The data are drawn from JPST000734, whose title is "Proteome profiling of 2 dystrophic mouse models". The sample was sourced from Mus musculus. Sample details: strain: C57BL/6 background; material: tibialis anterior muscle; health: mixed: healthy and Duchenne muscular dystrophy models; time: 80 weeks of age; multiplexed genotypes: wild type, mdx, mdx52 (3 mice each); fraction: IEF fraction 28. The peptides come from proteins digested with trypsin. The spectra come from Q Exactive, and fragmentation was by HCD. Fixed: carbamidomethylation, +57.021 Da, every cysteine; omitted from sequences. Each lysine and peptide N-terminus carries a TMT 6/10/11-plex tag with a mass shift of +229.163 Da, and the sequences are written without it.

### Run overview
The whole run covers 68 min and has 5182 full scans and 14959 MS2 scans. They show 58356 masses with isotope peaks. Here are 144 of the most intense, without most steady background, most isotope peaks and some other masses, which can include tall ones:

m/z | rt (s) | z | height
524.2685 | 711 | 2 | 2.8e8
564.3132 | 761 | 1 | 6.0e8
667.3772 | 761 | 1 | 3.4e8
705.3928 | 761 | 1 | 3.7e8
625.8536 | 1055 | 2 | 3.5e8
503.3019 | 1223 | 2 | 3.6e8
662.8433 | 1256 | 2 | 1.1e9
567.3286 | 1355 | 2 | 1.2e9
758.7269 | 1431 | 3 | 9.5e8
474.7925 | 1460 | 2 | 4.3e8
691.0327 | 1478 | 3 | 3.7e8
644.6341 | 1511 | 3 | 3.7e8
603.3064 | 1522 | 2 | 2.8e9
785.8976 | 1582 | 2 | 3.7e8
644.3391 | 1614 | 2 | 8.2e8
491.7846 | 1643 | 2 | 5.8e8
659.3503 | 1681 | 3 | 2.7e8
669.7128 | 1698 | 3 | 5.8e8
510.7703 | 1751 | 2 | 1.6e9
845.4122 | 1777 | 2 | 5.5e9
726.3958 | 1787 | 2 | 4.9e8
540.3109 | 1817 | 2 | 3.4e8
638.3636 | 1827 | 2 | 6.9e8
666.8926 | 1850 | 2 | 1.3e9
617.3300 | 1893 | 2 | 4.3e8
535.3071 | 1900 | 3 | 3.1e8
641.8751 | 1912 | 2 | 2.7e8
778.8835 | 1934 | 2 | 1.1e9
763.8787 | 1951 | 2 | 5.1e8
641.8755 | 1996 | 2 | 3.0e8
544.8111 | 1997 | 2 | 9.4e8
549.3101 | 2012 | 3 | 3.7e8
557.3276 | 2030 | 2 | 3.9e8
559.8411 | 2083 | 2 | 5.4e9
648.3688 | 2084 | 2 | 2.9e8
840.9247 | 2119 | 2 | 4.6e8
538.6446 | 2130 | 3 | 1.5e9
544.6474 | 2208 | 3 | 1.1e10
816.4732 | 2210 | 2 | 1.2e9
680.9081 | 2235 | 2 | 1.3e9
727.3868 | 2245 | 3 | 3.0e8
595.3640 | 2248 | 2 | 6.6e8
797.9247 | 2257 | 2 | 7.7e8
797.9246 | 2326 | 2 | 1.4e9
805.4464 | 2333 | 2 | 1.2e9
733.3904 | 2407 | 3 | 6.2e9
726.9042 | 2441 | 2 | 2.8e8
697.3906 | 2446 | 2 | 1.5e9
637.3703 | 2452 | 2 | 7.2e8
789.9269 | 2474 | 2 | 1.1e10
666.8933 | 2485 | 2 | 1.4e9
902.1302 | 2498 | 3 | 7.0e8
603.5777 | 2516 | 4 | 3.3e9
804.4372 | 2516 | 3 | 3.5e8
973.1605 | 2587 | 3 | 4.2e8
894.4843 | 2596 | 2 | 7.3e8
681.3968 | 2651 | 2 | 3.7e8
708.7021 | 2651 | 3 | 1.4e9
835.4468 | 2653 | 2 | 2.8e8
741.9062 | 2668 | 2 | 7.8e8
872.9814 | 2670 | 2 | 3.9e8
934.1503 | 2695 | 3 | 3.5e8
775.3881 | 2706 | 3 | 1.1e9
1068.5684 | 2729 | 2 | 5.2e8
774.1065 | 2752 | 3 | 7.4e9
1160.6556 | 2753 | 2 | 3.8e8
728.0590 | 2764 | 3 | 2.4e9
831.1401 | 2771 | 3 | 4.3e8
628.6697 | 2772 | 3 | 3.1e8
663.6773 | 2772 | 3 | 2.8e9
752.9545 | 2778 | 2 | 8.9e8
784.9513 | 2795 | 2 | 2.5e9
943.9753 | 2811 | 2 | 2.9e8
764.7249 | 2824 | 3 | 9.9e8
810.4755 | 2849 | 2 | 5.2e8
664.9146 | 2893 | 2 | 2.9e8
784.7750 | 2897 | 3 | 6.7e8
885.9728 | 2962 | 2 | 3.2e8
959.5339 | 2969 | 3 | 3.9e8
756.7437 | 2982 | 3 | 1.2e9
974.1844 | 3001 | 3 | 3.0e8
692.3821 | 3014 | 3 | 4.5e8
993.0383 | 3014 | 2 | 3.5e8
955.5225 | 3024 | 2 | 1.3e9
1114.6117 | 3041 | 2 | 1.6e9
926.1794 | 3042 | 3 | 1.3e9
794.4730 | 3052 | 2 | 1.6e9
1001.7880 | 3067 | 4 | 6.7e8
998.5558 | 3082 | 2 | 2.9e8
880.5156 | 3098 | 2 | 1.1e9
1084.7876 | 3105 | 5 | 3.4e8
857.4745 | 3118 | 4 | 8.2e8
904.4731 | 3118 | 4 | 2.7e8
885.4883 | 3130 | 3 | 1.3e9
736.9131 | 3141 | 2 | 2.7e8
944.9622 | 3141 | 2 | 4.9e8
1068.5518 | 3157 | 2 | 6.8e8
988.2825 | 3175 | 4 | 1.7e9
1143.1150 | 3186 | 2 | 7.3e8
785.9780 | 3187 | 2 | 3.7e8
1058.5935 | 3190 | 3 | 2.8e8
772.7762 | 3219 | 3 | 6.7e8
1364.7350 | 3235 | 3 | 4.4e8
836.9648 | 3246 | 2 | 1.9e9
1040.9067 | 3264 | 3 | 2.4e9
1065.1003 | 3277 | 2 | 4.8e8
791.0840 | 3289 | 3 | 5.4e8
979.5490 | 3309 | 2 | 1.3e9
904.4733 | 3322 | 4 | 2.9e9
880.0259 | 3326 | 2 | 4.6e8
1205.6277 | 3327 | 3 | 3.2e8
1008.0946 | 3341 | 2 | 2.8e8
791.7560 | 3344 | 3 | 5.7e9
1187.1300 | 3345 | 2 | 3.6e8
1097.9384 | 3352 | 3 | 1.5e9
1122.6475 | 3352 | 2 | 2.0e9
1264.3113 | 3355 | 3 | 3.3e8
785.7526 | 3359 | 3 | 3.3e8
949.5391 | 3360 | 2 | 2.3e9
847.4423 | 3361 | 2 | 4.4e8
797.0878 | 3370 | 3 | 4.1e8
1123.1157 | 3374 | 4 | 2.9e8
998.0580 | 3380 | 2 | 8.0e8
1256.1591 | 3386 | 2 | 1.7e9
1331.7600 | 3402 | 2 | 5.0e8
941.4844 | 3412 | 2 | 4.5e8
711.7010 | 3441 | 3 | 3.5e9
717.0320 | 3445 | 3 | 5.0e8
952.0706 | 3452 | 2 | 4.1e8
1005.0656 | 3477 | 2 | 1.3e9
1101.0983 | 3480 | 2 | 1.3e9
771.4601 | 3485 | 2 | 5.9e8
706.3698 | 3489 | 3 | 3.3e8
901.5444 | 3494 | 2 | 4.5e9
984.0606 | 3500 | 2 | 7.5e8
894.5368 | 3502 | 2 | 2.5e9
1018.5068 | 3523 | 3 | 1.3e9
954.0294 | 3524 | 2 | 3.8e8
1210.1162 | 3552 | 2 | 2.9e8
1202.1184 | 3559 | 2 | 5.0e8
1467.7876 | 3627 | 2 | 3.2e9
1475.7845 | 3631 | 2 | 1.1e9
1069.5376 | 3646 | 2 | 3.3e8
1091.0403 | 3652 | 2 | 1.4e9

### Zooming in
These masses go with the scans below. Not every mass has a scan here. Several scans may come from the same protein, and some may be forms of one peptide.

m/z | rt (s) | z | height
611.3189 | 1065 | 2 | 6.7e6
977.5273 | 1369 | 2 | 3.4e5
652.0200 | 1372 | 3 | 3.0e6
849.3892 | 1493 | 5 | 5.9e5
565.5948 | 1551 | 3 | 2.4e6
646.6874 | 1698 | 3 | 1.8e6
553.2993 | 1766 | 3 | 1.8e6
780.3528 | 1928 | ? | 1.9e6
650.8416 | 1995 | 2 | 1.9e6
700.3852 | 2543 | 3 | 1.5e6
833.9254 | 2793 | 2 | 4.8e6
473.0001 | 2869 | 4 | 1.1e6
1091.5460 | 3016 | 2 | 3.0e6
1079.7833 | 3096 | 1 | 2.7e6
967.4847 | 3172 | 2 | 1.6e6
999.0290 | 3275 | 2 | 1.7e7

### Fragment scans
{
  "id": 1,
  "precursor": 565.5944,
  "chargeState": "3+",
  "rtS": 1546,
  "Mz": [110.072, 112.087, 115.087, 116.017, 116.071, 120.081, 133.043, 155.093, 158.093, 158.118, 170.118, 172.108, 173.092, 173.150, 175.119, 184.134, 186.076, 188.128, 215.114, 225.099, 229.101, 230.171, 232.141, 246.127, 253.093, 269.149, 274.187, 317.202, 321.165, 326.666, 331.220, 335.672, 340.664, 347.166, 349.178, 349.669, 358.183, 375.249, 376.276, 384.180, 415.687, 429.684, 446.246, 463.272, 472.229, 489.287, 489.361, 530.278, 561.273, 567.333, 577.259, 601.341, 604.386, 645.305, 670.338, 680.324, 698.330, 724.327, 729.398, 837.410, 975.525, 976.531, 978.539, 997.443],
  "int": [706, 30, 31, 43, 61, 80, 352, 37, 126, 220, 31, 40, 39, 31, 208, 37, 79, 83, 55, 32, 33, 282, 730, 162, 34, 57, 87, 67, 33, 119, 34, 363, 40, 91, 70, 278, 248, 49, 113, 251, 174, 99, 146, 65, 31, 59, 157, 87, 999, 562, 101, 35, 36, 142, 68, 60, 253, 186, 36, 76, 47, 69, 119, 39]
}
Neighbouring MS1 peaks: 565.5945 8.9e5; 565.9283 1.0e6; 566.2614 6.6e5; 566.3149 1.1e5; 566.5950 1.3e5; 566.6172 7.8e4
Best match: SEDHCIFTEDGR, probability 99%
Ions assigned:
immonium H: 110.072
immonium R-NH3: 112.087
immonium F: 120.081
immonium C(cam): 133.043
y1-NH3: 158.093
y1: 175.119
y2-NH3: 215.114
DH-CO internal: 225.099
intact tag: 230.171
y2: 232.141
DH internal: 253.093
b1: 317.202
b4-H2O 2+: 340.664
y3: 347.166
b4 2+: 349.669
b5 2+: 429.684
b2: 446.246
b3: 561.273
y5: 577.259
a4: 670.338
b4-H2O: 680.324
b4: 698.330
y6: 724.327
y7: 837.410
y8: 997.443

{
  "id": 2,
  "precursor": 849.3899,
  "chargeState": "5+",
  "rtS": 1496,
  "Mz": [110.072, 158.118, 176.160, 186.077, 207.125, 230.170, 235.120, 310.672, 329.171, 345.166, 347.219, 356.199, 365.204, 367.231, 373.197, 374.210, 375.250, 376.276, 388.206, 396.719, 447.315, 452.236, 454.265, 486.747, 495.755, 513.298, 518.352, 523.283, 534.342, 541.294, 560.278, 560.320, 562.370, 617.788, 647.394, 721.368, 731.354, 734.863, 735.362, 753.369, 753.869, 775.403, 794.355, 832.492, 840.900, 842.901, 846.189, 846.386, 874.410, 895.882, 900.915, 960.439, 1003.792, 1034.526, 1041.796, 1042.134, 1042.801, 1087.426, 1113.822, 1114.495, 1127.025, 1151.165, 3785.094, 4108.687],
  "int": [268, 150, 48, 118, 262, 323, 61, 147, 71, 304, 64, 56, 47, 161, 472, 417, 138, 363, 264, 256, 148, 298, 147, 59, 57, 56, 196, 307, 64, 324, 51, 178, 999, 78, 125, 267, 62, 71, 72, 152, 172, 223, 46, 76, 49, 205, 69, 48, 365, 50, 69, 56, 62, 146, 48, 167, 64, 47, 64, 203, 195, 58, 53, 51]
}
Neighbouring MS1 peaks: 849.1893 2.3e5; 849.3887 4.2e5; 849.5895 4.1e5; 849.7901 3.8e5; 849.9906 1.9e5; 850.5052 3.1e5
Best match: HSSPHQSEDEEEPRDGPLGEDSERYDEEEEAAK via the M+1 peak, probability 99%
Ions assigned:
immonium H: 110.072
PH-CO internal: 207.125
intact tag: 230.170
PH internal: 235.120
b4-H2O 2+: 310.672
b1: 367.231
y1: 376.276
b5 2+: 388.206
y2: 447.315
b6 2+: 452.236
b2: 454.265
b7-H2O 2+: 486.747
b7 2+: 495.755
a3: 513.298
y3: 518.352
b3-H2O: 523.283
b3: 541.294
b8 2+: 560.278
b9 2+: 617.788
y4: 647.394
y10 2+: 734.863
y10 2+ M+1: 735.362
b5: 775.403
y12 2+: 842.901
y21 3+: 874.410
y23 3+: 960.439
y7: 1034.526
y25 3+: 1041.796
y25 3+ M+1: 1042.134
y27 3+: 1113.822
y18 2+: 1127.025

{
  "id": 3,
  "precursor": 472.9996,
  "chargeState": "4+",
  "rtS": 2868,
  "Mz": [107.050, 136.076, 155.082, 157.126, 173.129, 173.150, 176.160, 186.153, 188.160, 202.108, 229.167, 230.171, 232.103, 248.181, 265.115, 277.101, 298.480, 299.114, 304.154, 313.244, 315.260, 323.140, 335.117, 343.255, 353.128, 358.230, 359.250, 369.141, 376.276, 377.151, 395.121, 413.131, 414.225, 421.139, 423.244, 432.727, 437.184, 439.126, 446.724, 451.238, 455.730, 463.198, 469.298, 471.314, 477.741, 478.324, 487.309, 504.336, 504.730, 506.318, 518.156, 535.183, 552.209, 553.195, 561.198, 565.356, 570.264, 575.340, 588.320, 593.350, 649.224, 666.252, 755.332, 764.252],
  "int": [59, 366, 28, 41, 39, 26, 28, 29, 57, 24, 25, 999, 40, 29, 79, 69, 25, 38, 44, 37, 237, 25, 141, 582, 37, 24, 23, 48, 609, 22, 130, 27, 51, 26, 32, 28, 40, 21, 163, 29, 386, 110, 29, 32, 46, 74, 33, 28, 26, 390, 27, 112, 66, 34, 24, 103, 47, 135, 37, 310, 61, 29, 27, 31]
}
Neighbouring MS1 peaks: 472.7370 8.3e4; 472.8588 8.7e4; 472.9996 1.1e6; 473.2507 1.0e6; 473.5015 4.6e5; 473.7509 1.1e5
Best match: LYSLNDPTLNDK and a calcium ion in place of two protons (+37.947 Da), position not fixed by the fragments, probability 40%; alternatively another sequence or form, probability 60%
Ions assigned:
immonium Y: 136.076
intact tag: 230.171
a1: 315.260
b1: 343.255
y1-NH3: 359.250
y1: 376.276
y6 2+: 477.741
a2: 478.324
b2: 506.318
a3: 565.356
b3-H2O: 575.340
b3: 593.350

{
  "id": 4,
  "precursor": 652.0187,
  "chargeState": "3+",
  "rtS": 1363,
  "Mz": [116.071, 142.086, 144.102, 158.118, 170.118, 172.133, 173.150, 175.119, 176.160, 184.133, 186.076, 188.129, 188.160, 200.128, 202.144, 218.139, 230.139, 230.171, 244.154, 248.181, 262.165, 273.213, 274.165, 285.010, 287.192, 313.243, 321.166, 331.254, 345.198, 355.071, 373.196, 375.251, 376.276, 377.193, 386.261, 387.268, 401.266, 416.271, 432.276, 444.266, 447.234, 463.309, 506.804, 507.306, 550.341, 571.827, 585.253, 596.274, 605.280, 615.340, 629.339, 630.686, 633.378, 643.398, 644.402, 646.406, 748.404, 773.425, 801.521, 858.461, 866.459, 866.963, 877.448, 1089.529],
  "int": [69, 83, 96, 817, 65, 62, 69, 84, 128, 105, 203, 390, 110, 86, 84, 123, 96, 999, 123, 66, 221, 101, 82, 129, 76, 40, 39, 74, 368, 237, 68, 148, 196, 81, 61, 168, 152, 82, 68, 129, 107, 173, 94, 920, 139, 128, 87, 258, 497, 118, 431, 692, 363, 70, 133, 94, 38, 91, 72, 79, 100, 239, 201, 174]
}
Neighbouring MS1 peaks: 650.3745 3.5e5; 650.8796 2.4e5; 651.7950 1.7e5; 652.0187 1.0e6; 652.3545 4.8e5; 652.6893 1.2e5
Best match: DVKPDEDM[Oxidation]SSK, probability 99%
Ions assigned:
intact tag: 230.171
b1: 345.198
y1: 376.276
b3 2+: 401.266
a2: 416.271
b2: 444.266
y2: 463.309
b5 2+: 507.306
y3: 550.341
b6 2+: 571.827
b7 2+: 629.339
p-CH4SO 3+: 630.686
y4-CH4SO: 633.378
y5-CH4SO: 748.404
b3: 801.521
y6-CH4SO: 877.448
y8-CH4SO: 1089.529

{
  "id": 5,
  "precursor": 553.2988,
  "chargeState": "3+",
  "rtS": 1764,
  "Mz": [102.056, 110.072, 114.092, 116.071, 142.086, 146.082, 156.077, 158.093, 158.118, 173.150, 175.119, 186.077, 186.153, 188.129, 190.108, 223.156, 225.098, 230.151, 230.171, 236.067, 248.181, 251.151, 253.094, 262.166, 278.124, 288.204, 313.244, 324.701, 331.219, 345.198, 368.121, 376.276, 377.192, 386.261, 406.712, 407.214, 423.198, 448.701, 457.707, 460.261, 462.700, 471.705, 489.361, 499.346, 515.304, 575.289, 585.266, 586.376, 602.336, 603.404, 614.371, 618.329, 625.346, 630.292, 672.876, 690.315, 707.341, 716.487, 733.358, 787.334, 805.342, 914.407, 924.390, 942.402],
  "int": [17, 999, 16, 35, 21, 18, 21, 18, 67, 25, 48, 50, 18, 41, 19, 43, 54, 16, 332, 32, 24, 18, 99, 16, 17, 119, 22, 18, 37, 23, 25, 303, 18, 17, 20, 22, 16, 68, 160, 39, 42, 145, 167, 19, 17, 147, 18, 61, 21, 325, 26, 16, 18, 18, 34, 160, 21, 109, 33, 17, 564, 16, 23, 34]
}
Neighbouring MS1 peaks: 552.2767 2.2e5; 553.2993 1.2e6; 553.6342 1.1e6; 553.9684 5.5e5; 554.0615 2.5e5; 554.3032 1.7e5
Best match: TEN[Deamidated]N[Deamidated]DHINLK, probability 99%
Ions assigned:
immonium E: 102.056
immonium H: 110.072
HI-CO internal: 223.156
DH-CO internal: 225.098
intact tag: 230.171
HI internal: 251.151
DH internal: 253.094
b1: 331.219
N[Deamidated]DH internal: 368.121
y1: 376.276
b2: 460.261
b6-H2O 2+: 462.700
b6 2+: 471.705
y2: 489.361
b3: 575.289
b8 2+: 585.266
y3-NH3: 586.376
y3: 603.404
b4: 690.315
y4: 716.487
b5-H2O: 787.334
b5: 805.342
a6: 914.407
b6-H2O: 924.390
b6: 942.402

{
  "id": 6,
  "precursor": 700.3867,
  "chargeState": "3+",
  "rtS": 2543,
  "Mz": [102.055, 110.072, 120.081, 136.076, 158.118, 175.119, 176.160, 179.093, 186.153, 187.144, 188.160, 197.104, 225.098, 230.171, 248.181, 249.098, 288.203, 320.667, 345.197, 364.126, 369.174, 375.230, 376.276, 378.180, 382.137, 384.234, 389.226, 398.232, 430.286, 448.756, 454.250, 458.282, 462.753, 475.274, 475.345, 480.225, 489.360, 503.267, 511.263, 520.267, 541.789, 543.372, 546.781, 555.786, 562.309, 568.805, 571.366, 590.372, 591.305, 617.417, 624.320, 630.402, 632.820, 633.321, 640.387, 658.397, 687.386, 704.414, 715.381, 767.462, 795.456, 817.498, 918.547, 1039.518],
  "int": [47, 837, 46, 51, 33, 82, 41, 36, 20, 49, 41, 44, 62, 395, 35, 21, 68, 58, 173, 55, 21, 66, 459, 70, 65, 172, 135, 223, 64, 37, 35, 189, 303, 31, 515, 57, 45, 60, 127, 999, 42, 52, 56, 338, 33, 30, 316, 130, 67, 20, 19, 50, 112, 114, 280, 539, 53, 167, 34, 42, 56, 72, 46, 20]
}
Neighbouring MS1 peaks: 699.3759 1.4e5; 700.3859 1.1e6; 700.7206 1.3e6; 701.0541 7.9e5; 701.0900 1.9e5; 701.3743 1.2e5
Best match: DLLSHEDAATLNDVK, probability 99%
Ions assigned:
immonium E: 102.055
immonium H: 110.072
SH-CO internal: 197.104
SH internal: 225.098
intact tag: 230.171
b1: 345.197
HED-H2O internal: 364.126
y1: 376.276
HED internal: 382.137
b5-H2O 2+: 389.226
b5 2+: 398.232
a2: 430.286
b2: 458.282
b6 2+: 462.753
y2: 475.345
b7-H2O 2+: 511.263
b7 2+: 520.267
a3: 543.372
b8-H2O 2+: 546.781
b8 2+: 555.786
b3: 571.366
y3: 590.372
b9 2+: 591.305
a4: 630.402
b10-H2O 2+: 632.820
b10-H2O 2+ M+1: 633.321
b4-H2O: 640.387
b4: 658.397
y4-NH3: 687.386
y4: 704.414
a5: 767.462
b5: 795.456
y5: 817.498
y6: 918.547
b7: 1039.518

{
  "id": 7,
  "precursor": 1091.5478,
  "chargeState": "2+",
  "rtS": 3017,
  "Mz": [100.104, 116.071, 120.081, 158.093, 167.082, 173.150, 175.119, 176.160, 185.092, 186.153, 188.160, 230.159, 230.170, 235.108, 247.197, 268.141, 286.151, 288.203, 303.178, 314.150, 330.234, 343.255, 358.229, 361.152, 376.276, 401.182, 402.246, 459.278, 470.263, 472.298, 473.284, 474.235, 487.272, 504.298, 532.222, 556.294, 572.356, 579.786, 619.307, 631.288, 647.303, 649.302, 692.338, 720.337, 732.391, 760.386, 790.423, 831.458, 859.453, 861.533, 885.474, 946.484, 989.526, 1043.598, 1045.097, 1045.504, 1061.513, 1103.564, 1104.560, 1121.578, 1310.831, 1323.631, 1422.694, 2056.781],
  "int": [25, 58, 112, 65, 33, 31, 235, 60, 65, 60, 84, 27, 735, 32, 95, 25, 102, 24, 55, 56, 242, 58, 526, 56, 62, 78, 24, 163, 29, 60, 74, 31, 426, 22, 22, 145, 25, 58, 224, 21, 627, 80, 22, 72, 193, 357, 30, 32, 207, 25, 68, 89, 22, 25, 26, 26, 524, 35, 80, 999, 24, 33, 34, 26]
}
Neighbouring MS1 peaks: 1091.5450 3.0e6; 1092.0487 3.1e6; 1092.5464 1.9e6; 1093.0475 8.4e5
Best match: QECIVSDPSFSMVAVQR, probability 99%
Ions assigned:
immonium F: 120.081
y1-NH3: 158.093
PS-H2O internal: 167.082
y1: 175.119
PS internal: 185.092
intact tag: 230.170
SF internal: 235.108
y2-NH3: 286.151
y2: 303.178
a1: 330.234
b1: 358.229
y3: 402.246
a2: 459.278
y4: 473.284
b2: 487.272
y5: 572.356
a3: 619.307
b3: 647.303
PSFSMV internal: 649.302
a4: 732.391
b4: 760.386
y7: 790.423
a5: 831.458
b5: 859.453
b6: 946.484
b7: 1061.513
y10-H2O: 1103.564
y10-NH3: 1104.560
y10: 1121.578
y12: 1323.631
y13: 1422.694

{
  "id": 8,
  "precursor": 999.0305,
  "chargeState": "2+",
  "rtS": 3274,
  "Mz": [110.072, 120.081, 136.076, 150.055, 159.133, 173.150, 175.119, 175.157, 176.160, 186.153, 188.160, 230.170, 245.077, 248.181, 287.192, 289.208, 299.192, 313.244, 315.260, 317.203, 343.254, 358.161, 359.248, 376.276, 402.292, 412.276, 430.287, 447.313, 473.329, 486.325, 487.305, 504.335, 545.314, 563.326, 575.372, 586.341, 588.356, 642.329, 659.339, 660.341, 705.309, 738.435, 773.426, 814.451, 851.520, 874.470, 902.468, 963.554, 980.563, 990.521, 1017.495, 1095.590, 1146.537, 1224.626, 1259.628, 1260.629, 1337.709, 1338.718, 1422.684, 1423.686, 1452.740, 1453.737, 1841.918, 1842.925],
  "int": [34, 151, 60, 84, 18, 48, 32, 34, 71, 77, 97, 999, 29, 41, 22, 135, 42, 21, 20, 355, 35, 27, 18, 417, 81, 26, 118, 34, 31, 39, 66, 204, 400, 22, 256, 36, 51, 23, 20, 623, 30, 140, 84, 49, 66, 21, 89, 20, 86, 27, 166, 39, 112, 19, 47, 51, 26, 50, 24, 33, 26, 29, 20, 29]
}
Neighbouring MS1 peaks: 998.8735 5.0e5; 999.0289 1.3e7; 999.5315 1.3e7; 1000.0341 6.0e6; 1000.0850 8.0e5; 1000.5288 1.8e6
Best match: SIDDLEDELYAQK, probability 99%
Ions assigned:
immonium Y: 136.076
intact tag: 230.170
ED internal: 245.077
a1: 289.208
b1: 317.203
DLE internal: 358.161
y1-NH3: 359.248
y1: 376.276
a2: 402.292
b2-H2O: 412.276
b2: 430.287
y2-H2O: 486.325
y2-NH3: 487.305
y2: 504.335
b3: 545.314
y3: 575.372
b4-H2O: 642.329
b4: 660.341
y4: 738.435
b5: 773.426
y5: 851.520
a6: 874.470
b6: 902.468
y6: 980.563
p-NH3 2+: 990.521
b7: 1017.495
y7: 1095.590
b8: 1146.537
y8: 1224.626
b9: 1259.628
b9 M+1: 1260.629
y9: 1337.709
b10: 1422.684
b10 M+1: 1423.686
y10: 1452.740
y10 M+1: 1453.737

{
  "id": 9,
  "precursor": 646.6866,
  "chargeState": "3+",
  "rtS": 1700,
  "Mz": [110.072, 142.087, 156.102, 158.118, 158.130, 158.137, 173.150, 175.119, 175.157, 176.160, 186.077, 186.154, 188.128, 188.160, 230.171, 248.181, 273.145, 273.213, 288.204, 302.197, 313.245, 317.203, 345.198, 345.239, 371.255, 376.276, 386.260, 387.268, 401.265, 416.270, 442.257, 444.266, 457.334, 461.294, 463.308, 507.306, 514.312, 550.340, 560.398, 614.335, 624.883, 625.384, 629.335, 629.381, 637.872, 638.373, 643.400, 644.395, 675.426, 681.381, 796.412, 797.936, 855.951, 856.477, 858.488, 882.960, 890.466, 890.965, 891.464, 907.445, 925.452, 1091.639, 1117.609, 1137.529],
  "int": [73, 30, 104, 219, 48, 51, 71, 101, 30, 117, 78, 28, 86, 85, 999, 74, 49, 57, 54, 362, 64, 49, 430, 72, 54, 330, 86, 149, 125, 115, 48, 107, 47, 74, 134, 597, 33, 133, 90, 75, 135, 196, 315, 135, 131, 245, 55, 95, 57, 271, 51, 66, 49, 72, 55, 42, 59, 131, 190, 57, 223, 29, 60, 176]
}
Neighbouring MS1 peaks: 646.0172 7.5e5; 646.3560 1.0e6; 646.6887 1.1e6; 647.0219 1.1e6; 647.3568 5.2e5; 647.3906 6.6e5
Against scan 4, this peptide measures about 16.00 Da lighter. The peaks in common include scan 4's b1, b2, b3 2+, b5 2+, b7 2+, y1, y2 and y3.
Best match: DVKPDEDMSSK, probability 99%
Ions assigned:
intact tag: 230.171
a1: 317.203
b1: 345.198
y1: 376.276
b3 2+: 401.265
a2: 416.270
b2: 444.266
y2: 463.308
b5 2+: 507.306
y3: 550.340
b7 2+: 629.335
y4: 681.381
y5: 796.412
y6-H2O: 907.445
y6: 925.452
y8: 1137.529

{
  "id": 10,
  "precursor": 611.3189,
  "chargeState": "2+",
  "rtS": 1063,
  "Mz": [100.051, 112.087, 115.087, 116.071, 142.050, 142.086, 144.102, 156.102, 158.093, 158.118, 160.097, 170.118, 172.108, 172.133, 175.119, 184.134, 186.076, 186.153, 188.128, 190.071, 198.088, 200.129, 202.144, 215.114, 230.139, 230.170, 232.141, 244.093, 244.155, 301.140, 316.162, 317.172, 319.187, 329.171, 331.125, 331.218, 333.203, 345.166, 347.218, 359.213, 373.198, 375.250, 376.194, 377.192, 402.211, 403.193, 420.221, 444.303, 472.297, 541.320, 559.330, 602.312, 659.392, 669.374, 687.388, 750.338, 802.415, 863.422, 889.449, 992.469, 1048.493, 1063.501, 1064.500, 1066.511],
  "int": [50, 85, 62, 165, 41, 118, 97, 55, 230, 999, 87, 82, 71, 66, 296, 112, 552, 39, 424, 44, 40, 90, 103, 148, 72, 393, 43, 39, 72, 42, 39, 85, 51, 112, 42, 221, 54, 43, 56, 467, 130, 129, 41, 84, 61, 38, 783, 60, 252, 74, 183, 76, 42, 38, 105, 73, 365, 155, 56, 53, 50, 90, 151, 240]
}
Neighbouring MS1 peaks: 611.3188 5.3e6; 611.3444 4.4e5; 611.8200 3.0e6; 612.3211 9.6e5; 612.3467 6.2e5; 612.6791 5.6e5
Best match: ELSQDSTGR, probability 99%
Ions assigned:
immonium R-NH3: 112.087
y1-NH3: 158.093
y1: 175.119
y2-NH3: 215.114
intact tag: 230.170
y2: 232.141
QD internal: 244.093
y3-NH3: 316.162
SQD internal: 331.125
a1: 331.218
b1: 359.213
y4-H2O: 402.211
y4-NH3: 403.193
y4: 420.221
a2: 444.303
b2: 472.297
b3-H2O: 541.320
b3: 559.330
p-H2O 2+: 602.312
a4: 659.392
b4-H2O: 669.374
b4: 687.388
y7: 750.338
b5: 802.415
y8: 863.422
b6: 889.449

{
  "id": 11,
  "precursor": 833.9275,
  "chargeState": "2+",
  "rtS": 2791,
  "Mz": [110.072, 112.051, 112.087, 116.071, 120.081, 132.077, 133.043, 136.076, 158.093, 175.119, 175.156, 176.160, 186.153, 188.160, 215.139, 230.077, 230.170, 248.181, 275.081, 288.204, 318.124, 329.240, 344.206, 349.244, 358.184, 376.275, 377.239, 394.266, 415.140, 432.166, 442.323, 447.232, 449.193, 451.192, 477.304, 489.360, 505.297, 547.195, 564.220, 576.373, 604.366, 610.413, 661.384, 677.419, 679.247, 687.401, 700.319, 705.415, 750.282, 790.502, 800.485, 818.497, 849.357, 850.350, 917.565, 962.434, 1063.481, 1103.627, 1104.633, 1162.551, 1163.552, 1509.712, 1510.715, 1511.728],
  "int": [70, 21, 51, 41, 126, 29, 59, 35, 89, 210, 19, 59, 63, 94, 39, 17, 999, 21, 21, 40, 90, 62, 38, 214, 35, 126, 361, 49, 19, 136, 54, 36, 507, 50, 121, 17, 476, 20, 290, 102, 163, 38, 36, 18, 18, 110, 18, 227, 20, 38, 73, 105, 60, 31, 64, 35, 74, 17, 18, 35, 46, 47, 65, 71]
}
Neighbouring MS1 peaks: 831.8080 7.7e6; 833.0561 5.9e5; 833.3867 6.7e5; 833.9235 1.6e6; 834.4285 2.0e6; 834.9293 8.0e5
Best match: FQVTIVADDNCR, probability 99%
Ions assigned:
immonium R-NH3: 112.087
immonium F: 120.081
immonium C(cam): 133.043
y1-NH3: 158.093
y1: 175.119
TI internal: 215.139
DN internal: 230.077
intact tag: 230.170
NC internal: 275.081
y2-NH3: 318.124
a1: 349.244
b1: 377.239
y3-NH3: 432.166
y3: 449.193
a2: 477.304
b2: 505.297
y4-NH3: 547.195
y4: 564.220
a3: 576.373
b3: 604.366
a4: 677.419
y5: 679.247
b4-H2O: 687.401
b4: 705.415
y6: 750.282
a5: 790.502
b5-H2O: 800.485
b5: 818.497
y7: 849.357
b6: 917.565
y8: 962.434
y9: 1063.481
b8: 1103.627
b8 M+1: 1104.633
y10: 1162.551
y10 M+1: 1163.552

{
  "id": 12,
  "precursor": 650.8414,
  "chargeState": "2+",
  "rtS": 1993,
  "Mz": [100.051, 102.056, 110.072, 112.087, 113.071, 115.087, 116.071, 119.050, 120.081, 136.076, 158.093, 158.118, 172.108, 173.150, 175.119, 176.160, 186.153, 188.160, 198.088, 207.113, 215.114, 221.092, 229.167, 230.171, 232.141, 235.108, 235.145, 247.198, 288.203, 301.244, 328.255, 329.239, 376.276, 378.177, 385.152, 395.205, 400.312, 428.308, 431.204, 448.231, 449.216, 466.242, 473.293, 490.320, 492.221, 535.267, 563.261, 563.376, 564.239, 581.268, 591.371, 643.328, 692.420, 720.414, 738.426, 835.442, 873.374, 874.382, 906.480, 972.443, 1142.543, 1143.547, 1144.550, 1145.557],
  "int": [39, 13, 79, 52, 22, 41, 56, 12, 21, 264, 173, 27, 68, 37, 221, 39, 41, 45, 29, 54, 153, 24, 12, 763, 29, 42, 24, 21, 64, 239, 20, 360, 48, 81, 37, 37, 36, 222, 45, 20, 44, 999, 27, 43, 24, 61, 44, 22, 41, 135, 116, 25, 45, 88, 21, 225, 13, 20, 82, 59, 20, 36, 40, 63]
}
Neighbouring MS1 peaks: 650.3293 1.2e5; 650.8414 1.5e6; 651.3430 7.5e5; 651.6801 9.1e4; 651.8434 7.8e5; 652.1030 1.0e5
Best match: VVYEN[Deamidated]AYGR, probability 99%
Ions assigned:
immonium E: 102.056
immonium R-NH3: 112.087
immonium Y: 136.076
y1-NH3: 158.093
y1: 175.119
AY-CO internal: 207.113
y2-NH3: 215.114
YG internal: 221.092
intact tag: 230.171
y2: 232.141
AY internal: 235.108
a1: 301.244
b1: 329.239
y3-NH3: 378.177
y3: 395.205
a2: 400.312
b2: 428.308
y4-H2O: 448.231
y4-NH3: 449.216
y4: 466.242
a3: 563.376
y5-NH3: 564.239
y5: 581.268
b3: 591.371
a4: 692.420
b4: 720.414
b5: 835.442
y7: 873.374
b6: 906.480
y8: 972.443

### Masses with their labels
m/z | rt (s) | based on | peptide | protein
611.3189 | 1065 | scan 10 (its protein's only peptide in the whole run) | ELSQDSTGR | Sms (rests on one peptide)
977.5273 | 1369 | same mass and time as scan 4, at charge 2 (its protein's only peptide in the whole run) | DVKPDEDM[Oxidation]SSK | Skt (rests on one peptide)
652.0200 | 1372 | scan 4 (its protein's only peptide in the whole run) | DVKPDEDM[Oxidation]SSK | Skt (rests on one peptide)
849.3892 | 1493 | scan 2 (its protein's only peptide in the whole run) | HSSPHQSEDEEEPRDGPLGEDSERYDEEEEAAK via the M+1 peak | Gys1 (rests on one peptide)
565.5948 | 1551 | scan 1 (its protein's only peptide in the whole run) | SEDHCIFTEDGR | Pyroxd1 (rests on one peptide)
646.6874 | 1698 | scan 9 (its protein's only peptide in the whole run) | DVKPDEDMSSK | Skt (rests on one peptide)
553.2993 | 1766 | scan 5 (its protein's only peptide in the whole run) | TEN[Deamidated]N[Deamidated]DHINLK | Sumo2 (rests on one peptide)
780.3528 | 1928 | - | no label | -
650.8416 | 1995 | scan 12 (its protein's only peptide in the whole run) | VVYEN[Deamidated]AYGR | Txnrd1 (rests on one peptide)
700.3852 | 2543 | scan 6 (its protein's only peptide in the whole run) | DLLSHEDAATLNDVK | Mcu (rests on one peptide)
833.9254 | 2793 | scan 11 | FQVTIVADDNCR | Popdc1
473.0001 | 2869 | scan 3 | LYSLNDPTLNDK plus a calcium ion in place of two protons (+37.947 Da), site not determined (only a guess) | Popdc1, if the peptide is right
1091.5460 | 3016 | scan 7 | QECIVSDPSFSMVAVQR | Cmya5
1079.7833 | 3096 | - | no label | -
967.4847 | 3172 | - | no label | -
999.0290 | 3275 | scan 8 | SIDDLEDELYAQK | Tpm1